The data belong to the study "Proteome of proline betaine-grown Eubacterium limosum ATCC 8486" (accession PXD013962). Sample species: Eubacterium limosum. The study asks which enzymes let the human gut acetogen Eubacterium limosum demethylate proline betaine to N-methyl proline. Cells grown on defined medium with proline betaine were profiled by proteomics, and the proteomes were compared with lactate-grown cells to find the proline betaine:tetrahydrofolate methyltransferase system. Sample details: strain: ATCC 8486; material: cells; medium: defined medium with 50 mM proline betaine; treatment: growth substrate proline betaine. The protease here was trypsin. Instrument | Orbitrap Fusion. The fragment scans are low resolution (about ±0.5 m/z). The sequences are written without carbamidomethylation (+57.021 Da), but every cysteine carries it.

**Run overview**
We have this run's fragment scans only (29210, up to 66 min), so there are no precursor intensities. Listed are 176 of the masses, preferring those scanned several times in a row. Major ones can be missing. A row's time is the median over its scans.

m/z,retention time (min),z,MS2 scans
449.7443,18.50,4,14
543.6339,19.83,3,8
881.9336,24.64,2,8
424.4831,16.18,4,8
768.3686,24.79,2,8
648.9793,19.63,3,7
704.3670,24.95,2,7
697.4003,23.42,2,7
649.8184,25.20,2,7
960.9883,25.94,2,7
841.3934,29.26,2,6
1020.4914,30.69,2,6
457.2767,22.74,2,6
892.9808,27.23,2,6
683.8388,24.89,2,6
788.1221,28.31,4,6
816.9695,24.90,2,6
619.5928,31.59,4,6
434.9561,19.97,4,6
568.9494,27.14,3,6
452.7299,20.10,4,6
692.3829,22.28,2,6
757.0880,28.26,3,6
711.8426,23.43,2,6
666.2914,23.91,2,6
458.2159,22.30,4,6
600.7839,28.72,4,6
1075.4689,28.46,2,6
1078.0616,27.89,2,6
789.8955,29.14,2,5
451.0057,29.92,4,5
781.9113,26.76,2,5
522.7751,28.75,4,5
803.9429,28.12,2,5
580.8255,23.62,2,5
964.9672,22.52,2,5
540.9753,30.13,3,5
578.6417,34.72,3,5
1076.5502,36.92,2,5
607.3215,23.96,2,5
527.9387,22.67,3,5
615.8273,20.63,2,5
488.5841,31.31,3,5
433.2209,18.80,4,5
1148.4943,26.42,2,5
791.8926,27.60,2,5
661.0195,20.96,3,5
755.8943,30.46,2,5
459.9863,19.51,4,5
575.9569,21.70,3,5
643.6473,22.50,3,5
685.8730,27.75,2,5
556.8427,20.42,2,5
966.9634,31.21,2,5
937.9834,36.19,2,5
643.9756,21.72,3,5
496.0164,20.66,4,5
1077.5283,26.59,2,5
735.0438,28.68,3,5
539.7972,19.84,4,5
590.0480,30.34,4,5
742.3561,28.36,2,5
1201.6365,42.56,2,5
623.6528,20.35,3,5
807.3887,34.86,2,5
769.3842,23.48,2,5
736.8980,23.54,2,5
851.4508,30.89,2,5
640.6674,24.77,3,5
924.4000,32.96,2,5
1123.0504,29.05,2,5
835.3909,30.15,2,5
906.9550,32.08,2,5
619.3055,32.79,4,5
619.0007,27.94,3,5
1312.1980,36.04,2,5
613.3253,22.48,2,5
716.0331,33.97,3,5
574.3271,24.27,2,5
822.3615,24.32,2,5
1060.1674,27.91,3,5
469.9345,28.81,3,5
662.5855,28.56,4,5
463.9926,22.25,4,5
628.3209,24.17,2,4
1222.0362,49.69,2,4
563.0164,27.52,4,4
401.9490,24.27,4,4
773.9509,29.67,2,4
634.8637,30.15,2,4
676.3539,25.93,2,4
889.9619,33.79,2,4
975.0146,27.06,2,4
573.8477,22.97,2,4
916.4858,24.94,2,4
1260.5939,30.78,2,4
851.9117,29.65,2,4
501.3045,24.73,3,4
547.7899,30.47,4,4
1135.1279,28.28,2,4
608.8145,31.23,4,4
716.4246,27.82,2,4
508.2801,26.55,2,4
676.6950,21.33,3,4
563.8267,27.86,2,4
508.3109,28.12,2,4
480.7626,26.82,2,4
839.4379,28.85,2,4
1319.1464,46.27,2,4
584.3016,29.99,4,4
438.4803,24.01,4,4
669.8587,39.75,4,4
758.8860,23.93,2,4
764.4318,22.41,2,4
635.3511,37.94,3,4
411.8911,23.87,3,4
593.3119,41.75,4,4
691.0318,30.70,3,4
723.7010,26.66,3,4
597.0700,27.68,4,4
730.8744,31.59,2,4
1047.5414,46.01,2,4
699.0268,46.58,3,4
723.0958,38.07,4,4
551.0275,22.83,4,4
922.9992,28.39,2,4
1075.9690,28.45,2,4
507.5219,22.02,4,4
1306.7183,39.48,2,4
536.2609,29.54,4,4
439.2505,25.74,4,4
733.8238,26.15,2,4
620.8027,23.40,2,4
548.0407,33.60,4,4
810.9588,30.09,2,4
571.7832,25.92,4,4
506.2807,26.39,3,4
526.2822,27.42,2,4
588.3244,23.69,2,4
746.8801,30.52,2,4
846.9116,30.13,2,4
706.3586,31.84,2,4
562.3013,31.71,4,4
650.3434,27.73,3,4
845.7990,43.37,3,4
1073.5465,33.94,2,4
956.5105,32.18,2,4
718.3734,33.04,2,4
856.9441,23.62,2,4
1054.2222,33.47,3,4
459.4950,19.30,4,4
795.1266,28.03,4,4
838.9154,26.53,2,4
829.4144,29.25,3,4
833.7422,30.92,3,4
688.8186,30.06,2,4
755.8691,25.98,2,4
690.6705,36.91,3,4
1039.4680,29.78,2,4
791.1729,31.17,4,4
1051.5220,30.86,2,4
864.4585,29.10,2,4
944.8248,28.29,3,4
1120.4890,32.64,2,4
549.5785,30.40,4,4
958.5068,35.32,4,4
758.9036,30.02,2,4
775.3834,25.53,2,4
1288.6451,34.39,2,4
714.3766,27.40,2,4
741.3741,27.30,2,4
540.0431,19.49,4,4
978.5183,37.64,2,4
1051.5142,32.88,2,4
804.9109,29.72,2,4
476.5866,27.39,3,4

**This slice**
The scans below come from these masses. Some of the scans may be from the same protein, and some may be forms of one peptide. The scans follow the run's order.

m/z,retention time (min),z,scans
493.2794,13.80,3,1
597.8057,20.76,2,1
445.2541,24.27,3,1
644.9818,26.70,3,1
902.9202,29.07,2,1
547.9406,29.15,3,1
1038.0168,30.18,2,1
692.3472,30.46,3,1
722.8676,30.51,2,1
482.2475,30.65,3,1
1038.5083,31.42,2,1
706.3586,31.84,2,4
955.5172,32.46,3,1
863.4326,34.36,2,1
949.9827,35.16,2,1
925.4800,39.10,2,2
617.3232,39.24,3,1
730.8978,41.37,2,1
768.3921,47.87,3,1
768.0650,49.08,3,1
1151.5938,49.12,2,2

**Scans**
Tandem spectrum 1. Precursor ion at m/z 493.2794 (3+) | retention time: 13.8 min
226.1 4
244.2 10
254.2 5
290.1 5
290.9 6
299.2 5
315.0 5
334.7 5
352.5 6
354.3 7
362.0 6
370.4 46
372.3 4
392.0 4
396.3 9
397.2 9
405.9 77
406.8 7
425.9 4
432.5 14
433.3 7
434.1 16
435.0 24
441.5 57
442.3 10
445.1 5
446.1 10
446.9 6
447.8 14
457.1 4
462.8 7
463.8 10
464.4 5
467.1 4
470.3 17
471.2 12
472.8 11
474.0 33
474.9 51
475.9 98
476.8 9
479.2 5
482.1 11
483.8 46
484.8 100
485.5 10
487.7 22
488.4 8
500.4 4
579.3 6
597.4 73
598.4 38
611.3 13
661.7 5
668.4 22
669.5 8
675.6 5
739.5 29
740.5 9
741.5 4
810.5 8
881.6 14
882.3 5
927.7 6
Proposed peptides:
- RPAASQQAAPQKPK	99%
Protein: Uncharacterized protein (B2M23_03125, A0AAC9QRK1)
Interpreted peaks: {"b8²⁺": 405.9, "y5": 597.4, "b9²⁺ or y13³⁺": 441.5, "y7²⁺ or b7²⁺": 370.4, "y5+i": 598.4, "y7 or b7": 739.5, "y6": 668.4, "precursor-H2O³⁺": 487.7, "b9-H2O²⁺": 432.5, "b9": 881.6, "b6": 611.3, "y2": 244.2, "b4": 396.3, "y6+i": 669.5, "b8": 810.5, "y3-H2O": 354.3, "b2": 254.2, "y13²⁺": 661.7, "y4": 500.4, "y3": 372.3}

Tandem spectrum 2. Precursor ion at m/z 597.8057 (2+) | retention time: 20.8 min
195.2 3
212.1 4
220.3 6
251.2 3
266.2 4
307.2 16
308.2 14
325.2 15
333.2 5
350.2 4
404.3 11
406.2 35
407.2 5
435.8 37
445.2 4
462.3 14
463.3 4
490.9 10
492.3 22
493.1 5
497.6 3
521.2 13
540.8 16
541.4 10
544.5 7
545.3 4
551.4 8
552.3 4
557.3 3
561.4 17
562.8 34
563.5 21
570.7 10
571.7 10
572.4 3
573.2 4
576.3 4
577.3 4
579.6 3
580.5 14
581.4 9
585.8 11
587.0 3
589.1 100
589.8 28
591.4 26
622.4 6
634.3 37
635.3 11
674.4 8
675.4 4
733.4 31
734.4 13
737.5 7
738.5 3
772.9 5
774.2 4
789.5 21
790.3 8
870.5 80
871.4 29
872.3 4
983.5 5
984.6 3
Proposed peptides:
- NPIHVIDCAR	99%
Protein: Probable transaldolase (tal, A0A6N3B3T4)
Interpreted peaks: {"precursor-H2O²⁺": 589.1, "y7": 870.5, "y7²⁺": 435.8, "y5": 634.3, "y3": 406.2, "y6": 733.4, "y7+i": 871.4, "y8²⁺": 492.3, "b7": 789.5, "b5": 561.4, "y9²⁺": 540.8, "b3-H2O": 307.2, "b3": 325.2, "b4": 462.3, "y6+i": 734.4, "y4": 521.2, "y5+i": 635.3, "b7+i": 790.3, "b6": 674.4, "y3+i": 407.2, "y8": 983.5, "b4+i": 463.3, "b2": 212.1, "b6+i": 675.4, "b4-NH3": 445.2, "y8+i": 984.6, "b2-NH3": 195.2}

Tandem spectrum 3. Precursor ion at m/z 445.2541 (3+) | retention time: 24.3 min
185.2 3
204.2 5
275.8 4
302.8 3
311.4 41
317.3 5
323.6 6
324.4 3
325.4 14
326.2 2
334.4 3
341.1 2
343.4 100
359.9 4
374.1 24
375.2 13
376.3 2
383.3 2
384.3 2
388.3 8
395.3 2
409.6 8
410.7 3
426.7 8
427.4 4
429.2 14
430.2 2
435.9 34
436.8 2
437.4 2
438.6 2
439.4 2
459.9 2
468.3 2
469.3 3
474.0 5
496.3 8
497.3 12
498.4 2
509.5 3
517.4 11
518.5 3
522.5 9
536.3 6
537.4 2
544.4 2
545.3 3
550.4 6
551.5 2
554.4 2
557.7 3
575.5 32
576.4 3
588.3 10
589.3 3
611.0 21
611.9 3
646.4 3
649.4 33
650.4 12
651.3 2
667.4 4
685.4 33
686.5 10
Proposed peptides:
- IALHDVPAEAIGK	99%
Protein: Triosephosphate isomerase (B2M23_01955, A0AAC9QRM4)
Interpreted peaks: {"y7²⁺": 343.4, "b6": 649.4, "y7": 685.4, "y11²⁺": 575.5, "b7²⁺": 374.1, "y12²⁺": 611.0, "b6²⁺": 325.4, "b6+i": 650.4, "y5": 517.4, "y6": 588.3, "y7+i": 686.5, "y4": 388.3, "b8²⁺": 409.6, "b5": 550.4, "b9²⁺": 474.0, "y2": 204.2, "y3": 317.3, "y6+i": 589.3, "y5+i": 518.5, "b2": 185.2, "b10²⁺": 509.5, "b5+i": 551.5}

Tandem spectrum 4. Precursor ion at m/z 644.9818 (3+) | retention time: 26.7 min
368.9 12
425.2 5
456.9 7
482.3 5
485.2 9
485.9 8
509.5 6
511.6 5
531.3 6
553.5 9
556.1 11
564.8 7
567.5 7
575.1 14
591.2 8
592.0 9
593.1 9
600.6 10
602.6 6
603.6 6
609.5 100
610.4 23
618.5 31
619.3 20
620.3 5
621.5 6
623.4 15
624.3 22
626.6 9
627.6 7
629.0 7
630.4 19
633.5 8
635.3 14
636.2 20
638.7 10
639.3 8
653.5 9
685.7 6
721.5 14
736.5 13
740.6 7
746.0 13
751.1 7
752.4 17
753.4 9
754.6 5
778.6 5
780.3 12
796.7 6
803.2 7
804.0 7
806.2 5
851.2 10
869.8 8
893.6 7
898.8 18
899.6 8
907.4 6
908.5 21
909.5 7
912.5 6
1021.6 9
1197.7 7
Proposed peptides:
- HGFTPLVCIGDSMQDKK	99%
Protein: Triosephosphate isomerase (B2M23_01955, A0AAC9QRM4)
Interpreted peaks: {"y8": 908.5, "y16²⁺": 898.8, "b7": 752.4, "y6": 736.5, "y13²⁺": 746.0, "y6²⁺": 368.9, "b7+i": 753.4, "b6": 653.5, "y9": 1021.6, "y15²⁺": 869.8, "b11": 1197.7, "y8+i": 909.5, "b8²⁺": 456.9, "b8": 912.5, "y14²⁺": 796.7, "b4-H2O": 425.2, "y9²⁺": 511.6}

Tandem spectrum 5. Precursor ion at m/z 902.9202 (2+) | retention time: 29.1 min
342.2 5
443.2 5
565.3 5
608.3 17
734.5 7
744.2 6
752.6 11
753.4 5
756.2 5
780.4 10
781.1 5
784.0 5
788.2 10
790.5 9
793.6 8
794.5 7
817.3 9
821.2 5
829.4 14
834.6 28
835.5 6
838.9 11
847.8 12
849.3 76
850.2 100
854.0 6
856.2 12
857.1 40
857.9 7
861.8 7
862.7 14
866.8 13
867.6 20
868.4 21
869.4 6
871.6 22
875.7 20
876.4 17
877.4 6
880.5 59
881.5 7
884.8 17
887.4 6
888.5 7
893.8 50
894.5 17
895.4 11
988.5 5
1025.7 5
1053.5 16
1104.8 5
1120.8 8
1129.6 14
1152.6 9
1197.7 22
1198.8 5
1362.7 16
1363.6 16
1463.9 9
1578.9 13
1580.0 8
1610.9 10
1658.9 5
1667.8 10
Compared with scan 4, this peptide measures about 128.10 Da lighter. Shared peaks include scan 4's b7 and b11. Moved by the same mass, divided by the ion's charge: that scan's y6 to 608.3 (y5 here), y8 to 780.4 (y7 here), y16²⁺ to 834.6 (y15²⁺ here).
Proposed peptides:
- HGFTPLVCIGDSMQDK	99%
Protein: Triosephosphate isomerase (B2M23_01955, A0AAC9QRM4)
Interpreted peaks: {"y15²⁺": 834.6, "b11": 1197.7, "y5": 608.3, "y8-NH3": 876.4, "y9": 1053.5, "y12+i": 1363.6, "y12": 1362.7, "b7": 752.6, "y7": 780.4, "y15": 1667.8, "y14": 1610.9, "y13": 1463.9, "y10": 1152.6, "b7-H2O": 734.5, "y8-NH3+i": 877.4, "b9": 1025.7, "b3": 342.2, "b4": 443.2, "b11+i": 1198.8, "b15": 1658.9, "b7+i": 753.4}

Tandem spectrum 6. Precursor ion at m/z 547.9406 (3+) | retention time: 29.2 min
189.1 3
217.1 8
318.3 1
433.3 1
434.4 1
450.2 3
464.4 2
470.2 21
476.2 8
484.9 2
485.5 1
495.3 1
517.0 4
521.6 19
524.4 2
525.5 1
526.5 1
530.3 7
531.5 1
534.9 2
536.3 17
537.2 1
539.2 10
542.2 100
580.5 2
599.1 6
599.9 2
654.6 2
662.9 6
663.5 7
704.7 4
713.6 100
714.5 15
Proposed peptides:
- SETQDITAELEHIR	90%
Protein: Uncharacterized protein (B2M23_03125, A0AAC9QRK1)
Interpreted peaks: {"precursor-H2O³⁺": 542.2, "y12²⁺": 713.6, "b2": 217.1, "y10²⁺": 599.1, "y11²⁺": 662.9, "a2": 189.1}

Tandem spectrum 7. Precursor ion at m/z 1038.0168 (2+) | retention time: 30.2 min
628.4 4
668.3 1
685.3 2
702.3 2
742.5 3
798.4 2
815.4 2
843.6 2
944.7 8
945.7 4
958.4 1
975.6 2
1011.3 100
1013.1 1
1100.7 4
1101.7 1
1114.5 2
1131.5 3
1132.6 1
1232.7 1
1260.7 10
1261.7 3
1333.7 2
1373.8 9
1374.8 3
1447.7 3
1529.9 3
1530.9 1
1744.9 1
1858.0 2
Proposed peptides:
- NANDMGVICGVTTNPSLIAK	99%
Protein: Probable transaldolase (tal, A0A6N3B3T4)
Interpreted peaks: {"y12": 1260.7, "y13": 1373.8, "y9": 944.7, "y6": 628.4, "y11": 1100.7, "b11": 1131.5, "y13+i": 1374.8, "b14": 1447.7, "y12+i": 1261.7, "y15": 1529.9, "y7": 742.5, "b18": 1858.0, "b7": 702.3, "b11-NH3": 1114.5, "b8-NH3": 798.4, "y8": 843.6, "b7-NH3": 685.3, "b8": 815.4, "b13": 1333.7, "y11+i": 1101.7, "b9-NH3": 958.4, "b17": 1744.9, "b11+i": 1132.6, "b12": 1232.7, "y15+i": 1530.9}

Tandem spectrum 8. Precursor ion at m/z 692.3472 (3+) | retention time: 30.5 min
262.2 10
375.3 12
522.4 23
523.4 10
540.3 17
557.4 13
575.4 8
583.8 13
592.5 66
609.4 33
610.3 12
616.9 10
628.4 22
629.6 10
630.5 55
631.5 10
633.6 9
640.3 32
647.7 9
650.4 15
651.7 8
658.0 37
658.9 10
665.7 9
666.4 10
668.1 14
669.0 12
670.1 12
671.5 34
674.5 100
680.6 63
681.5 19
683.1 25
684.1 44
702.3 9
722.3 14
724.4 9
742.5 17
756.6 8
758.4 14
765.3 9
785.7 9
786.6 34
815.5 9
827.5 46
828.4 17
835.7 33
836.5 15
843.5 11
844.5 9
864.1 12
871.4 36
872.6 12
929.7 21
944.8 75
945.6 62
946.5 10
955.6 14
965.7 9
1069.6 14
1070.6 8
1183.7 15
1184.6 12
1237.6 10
Same neutral mass as scan 7, in a different charge state and at about the same time. The peaks in common include scan 7's b7, b8, y6, y7, y8 and y9.
Proposed peptides:
- NANDMGVICGVTTNPSLIAK	90%
Protein: Probable transaldolase (tal, A0A6N3B3T4)
Interpreted peaks: {"y9": 944.8, "y10²⁺": 522.4, "y6": 628.4, "b18²⁺": 929.7, "y7": 742.5, "b11-H2O²⁺": 557.4, "b17-H2O²⁺": 864.1, "y8": 843.5, "b12²⁺": 616.9, "y6+i": 629.6, "b7": 702.3, "b8": 815.5, "b14²⁺ or y7-H2O": 724.4, "a6": 575.4}

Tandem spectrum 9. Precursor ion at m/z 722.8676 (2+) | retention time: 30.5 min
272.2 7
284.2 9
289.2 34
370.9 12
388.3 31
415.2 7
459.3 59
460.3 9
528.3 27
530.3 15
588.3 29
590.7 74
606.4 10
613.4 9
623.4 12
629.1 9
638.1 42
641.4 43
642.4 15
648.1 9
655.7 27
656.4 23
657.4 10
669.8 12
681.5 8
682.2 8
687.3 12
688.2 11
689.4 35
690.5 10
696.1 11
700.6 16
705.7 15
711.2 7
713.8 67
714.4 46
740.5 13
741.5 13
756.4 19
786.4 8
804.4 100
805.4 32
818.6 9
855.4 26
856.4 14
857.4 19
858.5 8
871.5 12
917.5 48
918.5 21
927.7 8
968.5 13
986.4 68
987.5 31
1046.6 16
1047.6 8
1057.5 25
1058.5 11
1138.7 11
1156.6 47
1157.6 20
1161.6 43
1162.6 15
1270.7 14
Proposed peptides:
- GLIDEIDTEAVNR	99%
Protein: Uncharacterized protein (B2M23_03125, A0AAC9QRK1)
Interpreted peaks: {"y7": 804.4, "b9": 986.4, "precursor-H2O²⁺": 713.8, "y4": 459.3, "y8": 917.5, "b11": 1156.6, "b6": 641.4, "y10": 1161.6, "y11²⁺": 638.1, "y6": 689.4, "y2": 289.2, "y7+i": 805.4, "b9+i": 987.5, "y3": 388.3, "y5": 588.3, "b5": 528.3, "b10": 1057.5, "y8+i": 918.5, "b11+i": 1157.6, "b8": 857.4, "b7": 756.4, "y9": 1046.6, "y10+i": 1162.6, "b6+i": 642.4, "b12": 1270.7, "b9-H2O": 968.5, "b6-H2O": 623.4, "b10+i": 1058.5, "b11-H2O": 1138.7, "y6+i": 690.5, "y4+i": 460.3, "b3": 284.2, "a6": 613.4, "y7-H2O": 786.4, "b8+i": 858.5, "y9+i": 1047.6, "y2-NH3": 272.2}

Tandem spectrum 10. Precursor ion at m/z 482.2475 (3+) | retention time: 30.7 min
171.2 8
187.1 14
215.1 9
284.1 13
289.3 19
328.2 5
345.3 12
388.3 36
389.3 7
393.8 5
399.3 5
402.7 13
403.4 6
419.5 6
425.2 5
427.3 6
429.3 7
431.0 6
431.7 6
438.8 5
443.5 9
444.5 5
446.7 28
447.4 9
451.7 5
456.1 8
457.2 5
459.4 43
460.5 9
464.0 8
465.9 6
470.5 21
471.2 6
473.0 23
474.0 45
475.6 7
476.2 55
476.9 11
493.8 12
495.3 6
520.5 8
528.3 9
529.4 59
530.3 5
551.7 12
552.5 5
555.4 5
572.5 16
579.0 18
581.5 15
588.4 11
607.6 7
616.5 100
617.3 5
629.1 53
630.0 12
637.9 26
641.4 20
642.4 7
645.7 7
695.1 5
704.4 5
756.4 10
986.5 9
Same neutral mass as scan 9, at another charge and at about the same time. Shared peaks include that scan's b6, b7, b9, y2, y3, y4, y5 and y11²⁺.
Proposed peptides:
- GLIDEIDTEAVNR	99%
Protein: Uncharacterized protein (B2M23_03125, A0AAC9QRK1)
Interpreted peaks: {"b10²⁺": 529.4, "precursor-H2O³⁺": 476.2, "y11-H2O²⁺": 629.1, "y4": 459.4, "y3": 388.3, "y11²⁺": 637.9, "b6": 641.4, "y2": 289.3, "b11²⁺": 579.0, "y10-H2O²⁺": 572.5, "y10²⁺": 581.5, "b3": 284.1, "y7²⁺": 402.7, "y6²⁺": 345.3, "b9²⁺": 493.8, "y5": 588.4, "b7": 756.4, "b5": 528.3, "y4+i": 460.5, "b9": 986.5, "b10-H2O²⁺": 520.5, "b2": 171.2, "b8²⁺": 429.3, "y3+i": 389.3, "b6+i": 642.4, "b4": 399.3, "y7-H2O²⁺": 393.8}

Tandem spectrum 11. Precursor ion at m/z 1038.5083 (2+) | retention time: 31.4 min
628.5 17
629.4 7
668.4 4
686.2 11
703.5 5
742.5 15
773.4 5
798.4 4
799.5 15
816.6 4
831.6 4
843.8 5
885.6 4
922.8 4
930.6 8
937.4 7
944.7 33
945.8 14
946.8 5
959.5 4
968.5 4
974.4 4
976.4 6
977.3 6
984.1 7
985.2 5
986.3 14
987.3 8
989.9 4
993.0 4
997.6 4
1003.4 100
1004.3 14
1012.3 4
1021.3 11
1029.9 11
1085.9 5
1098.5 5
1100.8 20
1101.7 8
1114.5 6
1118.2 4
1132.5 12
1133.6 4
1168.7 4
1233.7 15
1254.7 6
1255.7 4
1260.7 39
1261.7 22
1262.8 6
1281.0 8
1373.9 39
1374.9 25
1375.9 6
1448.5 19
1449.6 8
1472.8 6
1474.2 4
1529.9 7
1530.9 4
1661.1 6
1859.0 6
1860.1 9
Relative to scan 8, this peptide measures about 0.98 Da heavier. Recurring here: that scan's y6, y7 and y9.
Proposed peptides:
- NAN[+0.9840]DMGVICGVTTNPSLIAK	65%
- N[+0.9840]ANDMGVICGVTTNPSLIAK	30%
Protein: Probable transaldolase (tal, A0A6N3B3T4)
Interpreted peaks under the best match: {"y12": 1260.7, "y13": 1373.9, "y9": 944.7, "y13+i": 1374.9, "y12+i": 1261.7, "y11": 1100.8, "y6": 628.5, "y7": 742.5, "b12": 1233.7, "b8-NH3": 799.5, "y9+i": 945.8, "b11": 1132.5, "b7-NH3": 686.2, "precursor-H2O²⁺": 1029.9, "y11+i": 1101.7, "y15": 1529.9, "y6+i": 629.4, "y16": 1661.1, "b11-H2O": 1114.5, "b18": 1859.0, "b9": 976.4, "b7": 703.5, "b9-NH3": 959.5, "b11+i": 1133.6, "b8": 816.6, "b8-H2O": 798.4, "y15+i": 1530.9}

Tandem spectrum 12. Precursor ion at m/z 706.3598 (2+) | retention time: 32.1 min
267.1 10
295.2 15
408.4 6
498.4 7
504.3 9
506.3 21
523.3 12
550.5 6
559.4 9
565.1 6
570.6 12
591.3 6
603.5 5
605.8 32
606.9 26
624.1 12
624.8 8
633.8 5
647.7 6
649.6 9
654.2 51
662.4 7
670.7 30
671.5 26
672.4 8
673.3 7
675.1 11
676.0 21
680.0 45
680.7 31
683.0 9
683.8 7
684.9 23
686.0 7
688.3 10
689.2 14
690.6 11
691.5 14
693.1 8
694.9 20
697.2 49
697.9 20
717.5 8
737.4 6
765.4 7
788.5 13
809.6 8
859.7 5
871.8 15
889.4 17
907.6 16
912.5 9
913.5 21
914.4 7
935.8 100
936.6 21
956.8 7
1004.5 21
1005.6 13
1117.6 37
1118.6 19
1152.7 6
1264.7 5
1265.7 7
Proposed peptides:
- FFLDTANVEDIK	99%
Protein: Probable transaldolase (tal, A0A6N3B3T4)
Interpreted peaks: {"precursor-H2O²⁺": 697.2, "y10": 1117.6, "y9": 1004.5, "b4-NH3": 506.3, "y10+i": 1118.6, "y8": 889.4, "b2": 295.2, "y9+i": 1005.6, "y7": 788.5, "b4": 523.3, "a2": 267.1, "y10²⁺": 559.4, "y4": 504.3, "y6": 717.5, "b7": 809.6, "b11": 1265.7, "b3": 408.4, "y5": 603.5, "y11": 1264.7}

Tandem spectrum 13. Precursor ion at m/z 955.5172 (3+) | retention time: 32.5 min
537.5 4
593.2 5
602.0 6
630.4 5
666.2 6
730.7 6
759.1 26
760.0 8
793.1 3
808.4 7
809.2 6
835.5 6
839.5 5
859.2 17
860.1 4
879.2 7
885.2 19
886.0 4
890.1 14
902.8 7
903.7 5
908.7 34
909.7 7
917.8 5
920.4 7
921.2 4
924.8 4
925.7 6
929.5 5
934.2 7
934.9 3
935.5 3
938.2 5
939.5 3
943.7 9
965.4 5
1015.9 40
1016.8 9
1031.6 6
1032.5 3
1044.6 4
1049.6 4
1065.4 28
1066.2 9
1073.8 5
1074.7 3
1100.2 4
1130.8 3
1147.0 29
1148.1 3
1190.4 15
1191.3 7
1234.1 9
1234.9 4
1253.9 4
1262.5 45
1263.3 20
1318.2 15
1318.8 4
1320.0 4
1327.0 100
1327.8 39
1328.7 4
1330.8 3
Proposed peptides:
- VIEGSSYVTIVTVGEAGEPHPIIVGNVK	99%
Protein: Pyridoxamine 5'-phosphate oxidase (B2M23_18585, A0AAC9QXM5)
Interpreted peaks: {"y26²⁺": 1327.0, "y25²⁺": 1262.5, "y20²⁺": 1015.9, "y18²⁺": 908.7, "y22²⁺": 1147.0, "y21²⁺": 1065.4, "y15²⁺ or b15-H2O²⁺": 759.1, "y26³⁺": 885.2, "y17²⁺": 859.2, "y23²⁺": 1190.4, "y26-NH3²⁺ or y26-H2O²⁺": 1318.2, "y24²⁺": 1234.1, "y16²⁺": 808.4, "b10-H2O": 1031.6, "b8": 835.5, "y10": 1073.8, "y8": 839.5, "b10": 1049.6, "y10+i": 1074.7, "b10-H2O+i": 1032.5}

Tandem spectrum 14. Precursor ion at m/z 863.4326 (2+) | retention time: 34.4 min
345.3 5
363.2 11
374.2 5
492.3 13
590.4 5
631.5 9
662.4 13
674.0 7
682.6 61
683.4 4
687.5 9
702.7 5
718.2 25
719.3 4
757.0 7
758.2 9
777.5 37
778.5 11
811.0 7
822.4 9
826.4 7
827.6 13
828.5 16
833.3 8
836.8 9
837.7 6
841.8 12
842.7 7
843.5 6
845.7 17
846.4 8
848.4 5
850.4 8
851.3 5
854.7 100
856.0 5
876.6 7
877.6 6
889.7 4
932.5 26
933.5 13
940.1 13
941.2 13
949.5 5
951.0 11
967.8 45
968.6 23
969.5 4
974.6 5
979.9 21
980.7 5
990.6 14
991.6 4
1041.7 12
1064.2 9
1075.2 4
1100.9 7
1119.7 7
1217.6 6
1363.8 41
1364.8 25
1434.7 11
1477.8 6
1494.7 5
Proposed peptides:
- QYAPFENVN[+0.9840]GLFIGR	99%
Protein: Triosephosphate isomerase (B2M23_01955, A0AAC9QRM4)
Interpreted peaks: {"precursor-H2O²⁺": 854.7, "y12²⁺": 682.6, "y12": 1363.8, "y7": 777.5, "b8-NH3": 932.5, "y13²⁺": 718.2, "y12+i": 1364.8, "y9": 990.6, "y6": 662.4, "b8-NH3+i": 933.5, "y4": 492.3, "b3": 363.2, "y7+i": 778.5, "y13": 1434.7, "a7": 822.4, "b7": 850.4, "b7-NH3": 833.3, "y10": 1119.7, "y8": 876.6, "b11-NH3": 1217.6, "b13-NH3": 1477.8, "b7+i": 851.3, "b13": 1494.7, "b8": 949.5, "b5-NH3": 590.4, "y9+i": 991.6}

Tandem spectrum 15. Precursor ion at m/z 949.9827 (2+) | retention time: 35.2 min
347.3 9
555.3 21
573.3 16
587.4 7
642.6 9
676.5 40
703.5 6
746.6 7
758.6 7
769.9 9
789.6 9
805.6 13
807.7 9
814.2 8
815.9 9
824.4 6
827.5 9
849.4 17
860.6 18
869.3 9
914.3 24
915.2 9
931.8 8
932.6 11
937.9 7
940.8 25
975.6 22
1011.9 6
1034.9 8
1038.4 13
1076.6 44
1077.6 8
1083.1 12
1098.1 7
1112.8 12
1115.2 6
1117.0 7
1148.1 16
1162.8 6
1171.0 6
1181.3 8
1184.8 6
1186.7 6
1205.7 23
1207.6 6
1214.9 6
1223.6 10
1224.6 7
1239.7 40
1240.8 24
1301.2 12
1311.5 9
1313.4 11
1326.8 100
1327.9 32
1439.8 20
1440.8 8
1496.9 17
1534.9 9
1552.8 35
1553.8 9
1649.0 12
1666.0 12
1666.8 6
Proposed peptides:
- TTAEGLSYTDALTDIISK	99%
Protein: Triosephosphate isomerase (B2M23_01955, A0AAC9QRM4)
Interpreted peaks: {"y12": 1326.8, "y10": 1076.6, "y11": 1239.7, "y6": 676.5, "b15": 1552.8, "y12+i": 1327.9, "y11+i": 1240.8, "b12-H2O": 1205.7, "y9": 975.6, "b6-H2O": 555.3, "b14 or y13": 1439.8, "y8": 860.6, "y14": 1496.9, "b6": 573.3, "b8-H2O": 805.6, "b16": 1666.0, "b12": 1223.6, "y3": 347.3, "b15-H2O": 1534.9, "y7": 789.6, "b15+i": 1553.8, "y10+i": 1077.6, "b12+i": 1224.6, "b16+i": 1666.8}

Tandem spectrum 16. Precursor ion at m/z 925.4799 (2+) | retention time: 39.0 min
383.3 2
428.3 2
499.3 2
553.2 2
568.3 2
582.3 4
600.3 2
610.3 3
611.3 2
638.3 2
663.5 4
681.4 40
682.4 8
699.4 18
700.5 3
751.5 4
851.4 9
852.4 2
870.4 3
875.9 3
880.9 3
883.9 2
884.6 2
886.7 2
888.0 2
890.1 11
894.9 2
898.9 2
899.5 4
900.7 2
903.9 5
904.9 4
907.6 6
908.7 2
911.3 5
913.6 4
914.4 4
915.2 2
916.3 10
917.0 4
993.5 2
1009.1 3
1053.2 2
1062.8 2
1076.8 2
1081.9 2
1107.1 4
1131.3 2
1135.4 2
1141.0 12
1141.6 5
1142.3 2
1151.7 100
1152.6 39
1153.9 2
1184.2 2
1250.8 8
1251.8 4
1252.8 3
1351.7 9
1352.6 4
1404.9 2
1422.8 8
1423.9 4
Proposed peptides:
- AGADIATVPFGVIMQMTK	90%
Protein: Probable transaldolase (tal, A0A6N3B3T4)
Interpreted peaks: {"y10": 1151.7, "b8-H2O": 681.4, "y10+i": 1152.6, "b8": 699.4, "y17²⁺": 890.1, "precursor-H2O²⁺": 916.3, "y12": 1351.7, "y13": 1422.8, "y11": 1250.8, "y8": 907.6, "y11+i": 1251.8, "y6": 751.5, "y12+i": 1352.6, "y13+i": 1423.9, "b8+i": 700.5, "b5": 428.3, "b6": 499.3, "y8+i": 908.7}

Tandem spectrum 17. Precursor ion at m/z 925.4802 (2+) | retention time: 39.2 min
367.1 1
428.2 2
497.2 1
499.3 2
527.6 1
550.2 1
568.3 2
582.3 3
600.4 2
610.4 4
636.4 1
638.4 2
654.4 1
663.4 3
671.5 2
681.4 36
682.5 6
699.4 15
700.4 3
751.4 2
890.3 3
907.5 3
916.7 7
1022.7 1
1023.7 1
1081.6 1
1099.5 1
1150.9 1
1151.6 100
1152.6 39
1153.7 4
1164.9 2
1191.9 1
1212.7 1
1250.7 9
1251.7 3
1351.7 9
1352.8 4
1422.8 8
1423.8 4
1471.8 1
The same precursor as scan 16 and at about the same time. Shared peaks include that scan's b6, b8, y6, y8, y10, y11, y12 and y13.
Proposed peptides:
- AGADIATVPFGVIMQMTK	99%
Protein: Probable transaldolase (tal, A0A6N3B3T4)
Interpreted peaks: {"y10": 1151.6, "y10+i": 1152.6, "b8-H2O": 681.4, "b8": 699.4, "y12": 1351.7, "y11": 1250.7, "y13": 1422.8, "precursor-H2O²⁺": 916.7, "b8-H2O+i": 682.5, "y12+i": 1352.8, "y13+i": 1423.8, "y11+i": 1251.7, "b8+i": 700.4, "y8": 907.5, "b7-H2O": 582.3, "b5": 428.2, "y6": 751.4, "y5": 638.4, "b7": 600.4, "b6": 499.3, "b12-H2O": 1081.6, "b13": 1212.7, "b15": 1471.8}

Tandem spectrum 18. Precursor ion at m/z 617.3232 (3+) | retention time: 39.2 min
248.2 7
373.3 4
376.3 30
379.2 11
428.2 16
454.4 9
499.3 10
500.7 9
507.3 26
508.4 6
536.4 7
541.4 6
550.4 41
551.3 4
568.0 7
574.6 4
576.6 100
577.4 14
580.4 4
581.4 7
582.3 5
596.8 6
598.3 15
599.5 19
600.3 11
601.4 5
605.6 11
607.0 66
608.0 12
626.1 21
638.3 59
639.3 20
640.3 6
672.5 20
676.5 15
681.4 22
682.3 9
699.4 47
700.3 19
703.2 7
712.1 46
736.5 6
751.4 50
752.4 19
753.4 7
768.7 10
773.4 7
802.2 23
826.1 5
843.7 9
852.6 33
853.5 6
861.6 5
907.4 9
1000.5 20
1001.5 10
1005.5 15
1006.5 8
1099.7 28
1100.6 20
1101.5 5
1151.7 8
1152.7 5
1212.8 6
Same neutral mass as scan 17, in a different charge state and at about the same time. The peaks in common include that scan's b5, b6, b8, b13, y5, y6, y8 and y10.
Proposed peptides:
- AGADIATVPFGVIMQMTK	99%
Protein: Probable transaldolase (tal, A0A6N3B3T4)
Interpreted peaks: {"y10²⁺": 576.6, "b13²⁺": 607.0, "y5": 638.3, "y6": 751.4, "b8": 699.4, "y13²⁺": 712.1, "b12²⁺": 550.4, "b17²⁺": 852.6, "y6²⁺": 376.3, "b12": 1099.7, "y4": 507.3, "b16²⁺": 802.2, "b8-H2O": 681.4, "y11²⁺": 626.1, "b11": 1000.5, "b14²⁺": 672.5, "y5+i": 639.3, "b12+i": 1100.6, "y6+i": 752.4, "b8+i": 700.3, "b5": 428.2, "y12²⁺": 676.5, "y3": 379.2, "b11+i": 1001.5, "b6": 499.3, "y14²⁺": 768.7, "b8-H2O+i": 682.3, "b17-H2O²⁺": 843.7, "y8": 907.4, "y8²⁺": 454.4, "b11²⁺": 500.7, "y10": 1151.7, "y2": 248.2, "y4+i": 508.4, "b13": 1212.8, "b12-H2O²⁺": 541.4, "b15²⁺": 736.5, "y10+i": 1152.7, "y16²⁺": 861.6, "y15²⁺": 826.1}

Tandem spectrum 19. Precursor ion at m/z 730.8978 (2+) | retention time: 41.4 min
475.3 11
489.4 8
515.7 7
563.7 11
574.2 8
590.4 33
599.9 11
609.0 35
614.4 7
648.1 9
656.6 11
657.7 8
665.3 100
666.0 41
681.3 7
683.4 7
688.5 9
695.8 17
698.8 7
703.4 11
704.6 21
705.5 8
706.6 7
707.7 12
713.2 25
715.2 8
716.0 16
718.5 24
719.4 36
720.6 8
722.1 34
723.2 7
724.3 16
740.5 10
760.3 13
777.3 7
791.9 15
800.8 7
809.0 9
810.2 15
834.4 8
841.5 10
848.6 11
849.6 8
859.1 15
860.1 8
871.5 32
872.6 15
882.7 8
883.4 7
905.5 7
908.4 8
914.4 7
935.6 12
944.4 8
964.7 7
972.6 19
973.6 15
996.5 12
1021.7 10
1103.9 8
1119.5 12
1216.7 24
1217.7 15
Proposed peptides:
- EVIFTPESAELLL	90%
Protein: Pyridoxamine 5'-phosphate oxidase (B2M23_18585, A0AAC9QXM5)
Interpreted peaks: {"precursor-H2O²⁺": 722.1, "b5": 590.4, "y8": 871.5, "b11": 1216.7, "y9": 972.6, "b11+i": 1217.7, "y8+i": 872.6, "y10": 1119.5, "b4": 489.4}

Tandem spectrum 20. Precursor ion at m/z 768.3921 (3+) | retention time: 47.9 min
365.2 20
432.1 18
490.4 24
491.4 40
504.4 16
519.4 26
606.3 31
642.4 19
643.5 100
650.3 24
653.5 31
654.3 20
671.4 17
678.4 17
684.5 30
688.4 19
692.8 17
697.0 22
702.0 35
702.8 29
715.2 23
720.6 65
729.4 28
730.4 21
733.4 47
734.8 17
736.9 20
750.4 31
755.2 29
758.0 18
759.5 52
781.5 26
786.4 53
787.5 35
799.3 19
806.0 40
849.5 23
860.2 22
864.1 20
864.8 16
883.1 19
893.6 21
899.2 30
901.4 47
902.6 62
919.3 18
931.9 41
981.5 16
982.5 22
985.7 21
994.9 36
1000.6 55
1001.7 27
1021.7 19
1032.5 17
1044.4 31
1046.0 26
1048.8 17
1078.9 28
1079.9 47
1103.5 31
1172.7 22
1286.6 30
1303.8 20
Proposed peptides:
- DFN[+0.9840]EVIAEIASIVDGPISGEVK	90%
Protein: Probable transaldolase (tal, A0A6N3B3T4)
Interpreted peaks: {"b12-H2O²⁺": 643.5, "y10": 1000.6, "y8": 786.4, "b14²⁺": 759.5, "y9": 901.4, "y8+i": 787.5, "b13²⁺": 702.0, "b5": 606.3, "b14-H2O²⁺": 750.4, "b10": 1103.5, "y18²⁺": 899.2, "b21²⁺": 1078.9, "y7": 729.4, "y10+i": 1001.7, "y5": 519.4, "y17²⁺": 849.5, "y10-H2O": 982.5, "y7²⁺": 365.2, "b12": 1303.8, "b8": 919.3, "y4": 432.1, "b9": 1032.5, "y14²⁺ or b13-H2O²⁺": 692.8}

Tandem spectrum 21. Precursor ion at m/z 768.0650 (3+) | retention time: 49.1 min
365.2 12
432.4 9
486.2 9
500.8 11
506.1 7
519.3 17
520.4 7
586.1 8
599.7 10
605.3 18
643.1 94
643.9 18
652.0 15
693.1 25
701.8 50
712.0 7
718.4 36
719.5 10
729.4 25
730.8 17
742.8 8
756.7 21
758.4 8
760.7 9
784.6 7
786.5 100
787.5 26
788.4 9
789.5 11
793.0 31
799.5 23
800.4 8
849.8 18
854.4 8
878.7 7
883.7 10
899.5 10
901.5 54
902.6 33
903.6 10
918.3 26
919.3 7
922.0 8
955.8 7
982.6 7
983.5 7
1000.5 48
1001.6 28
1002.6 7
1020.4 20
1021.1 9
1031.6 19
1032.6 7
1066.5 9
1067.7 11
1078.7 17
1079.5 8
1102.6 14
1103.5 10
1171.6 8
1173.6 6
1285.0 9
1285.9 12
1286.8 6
Against scan 20, the neutral mass is about 0.98 Da lighter. Recurring here: that scan's y4, y5, y7, y7²⁺, y8, y9, y10 and y17²⁺.
Proposed peptides:
- DFNEVIAEIASIVDGPISGEVK	99%
Protein: Probable transaldolase (tal, A0A6N3B3T4)
Interpreted peaks: {"y8": 786.5, "b12-H2O²⁺": 643.1, "y9": 901.5, "b13²⁺": 701.8, "y10": 1000.5, "b6": 718.4, "y9+i": 902.6, "y16²⁺": 793.0, "y10+i": 1001.6, "b8": 918.3, "y7": 729.4, "y14²⁺": 693.1, "b9": 1031.6, "y17²⁺": 849.8, "b5": 605.3, "y5": 519.3, "b21²⁺": 1078.7, "b12²⁺": 652.0, "b10": 1102.6, "y7²⁺": 365.2, "b7": 789.5, "y10²⁺": 500.8, "b10+i": 1103.5, "b6+i": 719.5, "b17-H2O²⁺": 883.7, "y4": 432.4, "b4": 506.1, "y5+i": 520.4, "y10-H2O": 982.6, "b9+i": 1032.6, "b8+i": 919.3}

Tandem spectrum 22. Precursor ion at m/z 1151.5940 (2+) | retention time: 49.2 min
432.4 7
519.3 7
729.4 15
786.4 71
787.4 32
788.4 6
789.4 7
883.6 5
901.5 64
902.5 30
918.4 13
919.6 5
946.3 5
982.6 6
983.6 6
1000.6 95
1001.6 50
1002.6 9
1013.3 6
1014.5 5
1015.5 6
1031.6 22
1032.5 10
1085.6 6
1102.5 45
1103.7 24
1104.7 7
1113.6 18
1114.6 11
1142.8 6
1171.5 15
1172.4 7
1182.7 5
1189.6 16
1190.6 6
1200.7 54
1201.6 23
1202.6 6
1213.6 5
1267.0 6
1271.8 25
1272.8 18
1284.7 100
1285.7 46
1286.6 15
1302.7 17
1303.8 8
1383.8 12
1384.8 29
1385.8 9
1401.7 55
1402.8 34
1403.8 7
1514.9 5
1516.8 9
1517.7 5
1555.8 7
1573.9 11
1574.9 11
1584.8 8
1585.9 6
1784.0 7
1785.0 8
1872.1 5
Same neutral mass as scan 21, at another charge and at about the same time. Shared peaks include scan 21's b9, b10, y4, y5, y7, y8, y9 and y10.
Proposed peptides:
- DFNEVIAEIASIVDGPISGEVK	99%
Protein: Probable transaldolase (tal, A0A6N3B3T4)
Interpreted peaks: {"b12-H2O": 1284.7, "y10": 1000.6, "y8": 786.4, "y9": 901.5, "b13": 1401.7, "y12": 1200.7, "y10+i": 1001.6, "b12-H2O+i": 1285.7, "b10": 1102.5, "b13+i": 1402.8, "y8+i": 787.4, "y9+i": 902.5, "y14": 1384.8, "y13": 1271.8, "b10+i": 1103.7, "y12+i": 1201.6, "b9": 1031.6, "y11": 1113.6, "y13+i": 1272.8, "b12": 1302.7, "b11": 1189.6, "b11-H2O": 1171.5, "y7": 729.4, "b8": 918.4, "b13-H2O": 1383.8, "y11+i": 1114.6, "b15+i": 1574.9, "b15": 1573.9, "b9+i": 1032.5, "y14+i": 1385.8, "b14": 1516.8, "y16": 1584.8, "b12+i": 1303.8, "b17+i": 1785.0, "b17": 1784.0, "b11-H2O+i": 1172.4, "b15-H2O": 1555.8, "y4": 432.4, "y5": 519.3, "b7": 789.4, "y16+i": 1585.9, "b11+i": 1190.6, "precursor-H2O²⁺": 1142.8, "b10-NH3": 1085.6, "y10-NH3": 983.6, "y10-H2O": 982.6, "y12-H2O": 1182.7, "y9-H2O": 883.6, "b9-NH3": 1014.5, "b14+i": 1517.7, "b8+i": 919.6}

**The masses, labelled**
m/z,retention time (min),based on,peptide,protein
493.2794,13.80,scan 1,RPAASQQAAPQKPK,Uncharacterized protein (A0AAC9QRK1)
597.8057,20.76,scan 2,NPIHVIDCAR,tal
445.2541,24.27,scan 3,IALHDVPAEAIGK,Triosephosphate isomerase (A0AAC9QRM4)
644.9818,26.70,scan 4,HGFTPLVCIGDSMQDKK,Triosephosphate isomerase (A0AAC9QRM4)
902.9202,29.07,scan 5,HGFTPLVCIGDSMQDK,Triosephosphate isomerase (A0AAC9QRM4)
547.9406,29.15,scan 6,SETQDITAELEHIR,Uncharacterized protein (A0AAC9QRK1)
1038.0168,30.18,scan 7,NANDMGVICGVTTNPSLIAK,tal
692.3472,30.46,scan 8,NANDMGVICGVTTNPSLIAK,tal
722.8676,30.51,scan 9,GLIDEIDTEAVNR,Uncharacterized protein (A0AAC9QRK1)
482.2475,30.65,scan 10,GLIDEIDTEAVNR,Uncharacterized protein (A0AAC9QRK1)
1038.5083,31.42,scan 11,NAN[+0.9840]DMGVICGVTTNPSLIAK (site uncertain),tal
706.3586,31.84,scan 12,FFLDTANVEDIK,tal
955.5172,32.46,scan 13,VIEGSSYVTIVTVGEAGEPHPIIVGNVK,Pyridoxamine 5'-phosphate oxidase (A0AAC9QXM5)
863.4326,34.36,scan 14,QYAPFENVN[+0.9840]GLFIGR,Triosephosphate isomerase (A0AAC9QRM4)
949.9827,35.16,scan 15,TTAEGLSYTDALTDIISK,Triosephosphate isomerase (A0AAC9QRM4)
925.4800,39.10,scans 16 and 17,AGADIATVPFGVIMQMTK,tal
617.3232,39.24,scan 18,AGADIATVPFGVIMQMTK,tal
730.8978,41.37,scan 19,EVIFTPESAELLL,Pyridoxamine 5'-phosphate oxidase (A0AAC9QXM5)
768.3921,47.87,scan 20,DFN[+0.9840]EVIAEIASIVDGPISGEVK,tal
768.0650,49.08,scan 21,DFNEVIAEIASIVDGPISGEVK,tal
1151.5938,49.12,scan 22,DFNEVIAEIASIVDGPISGEVK,tal

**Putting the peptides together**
- Scans 1, 6, 9 and 10: 3 peptides of Uncharacterized protein (B2M23_03125, A0AAC9QRK1). These scans cover residues 201-214, 290-302 and 333-346 of its 358 residues.
- Scans 2, 7, 8, 11, 12, 16, 17, 18, 20, 21 and 22: 5 peptides of Probable transaldolase (tal, A0A6N3B3T4). These scans cover residues 3-34, 38-59 and 169-196 of its 218 residues.
- Scans 3, 4, 5, 14 and 15: 5 peptides of Triosephosphate isomerase (B2M23_01955, A0AAC9QRM4). These scans cover residues 15-32, 121-137, 151-163 and 223-237 of its 257 residues.
- Scans 13 and 19: 2 peptides of Pyridoxamine 5'-phosphate oxidase (B2M23_18585, A0AAC9QXM5). These scans cover residues 10-37 and 89-101 of its 101 residues.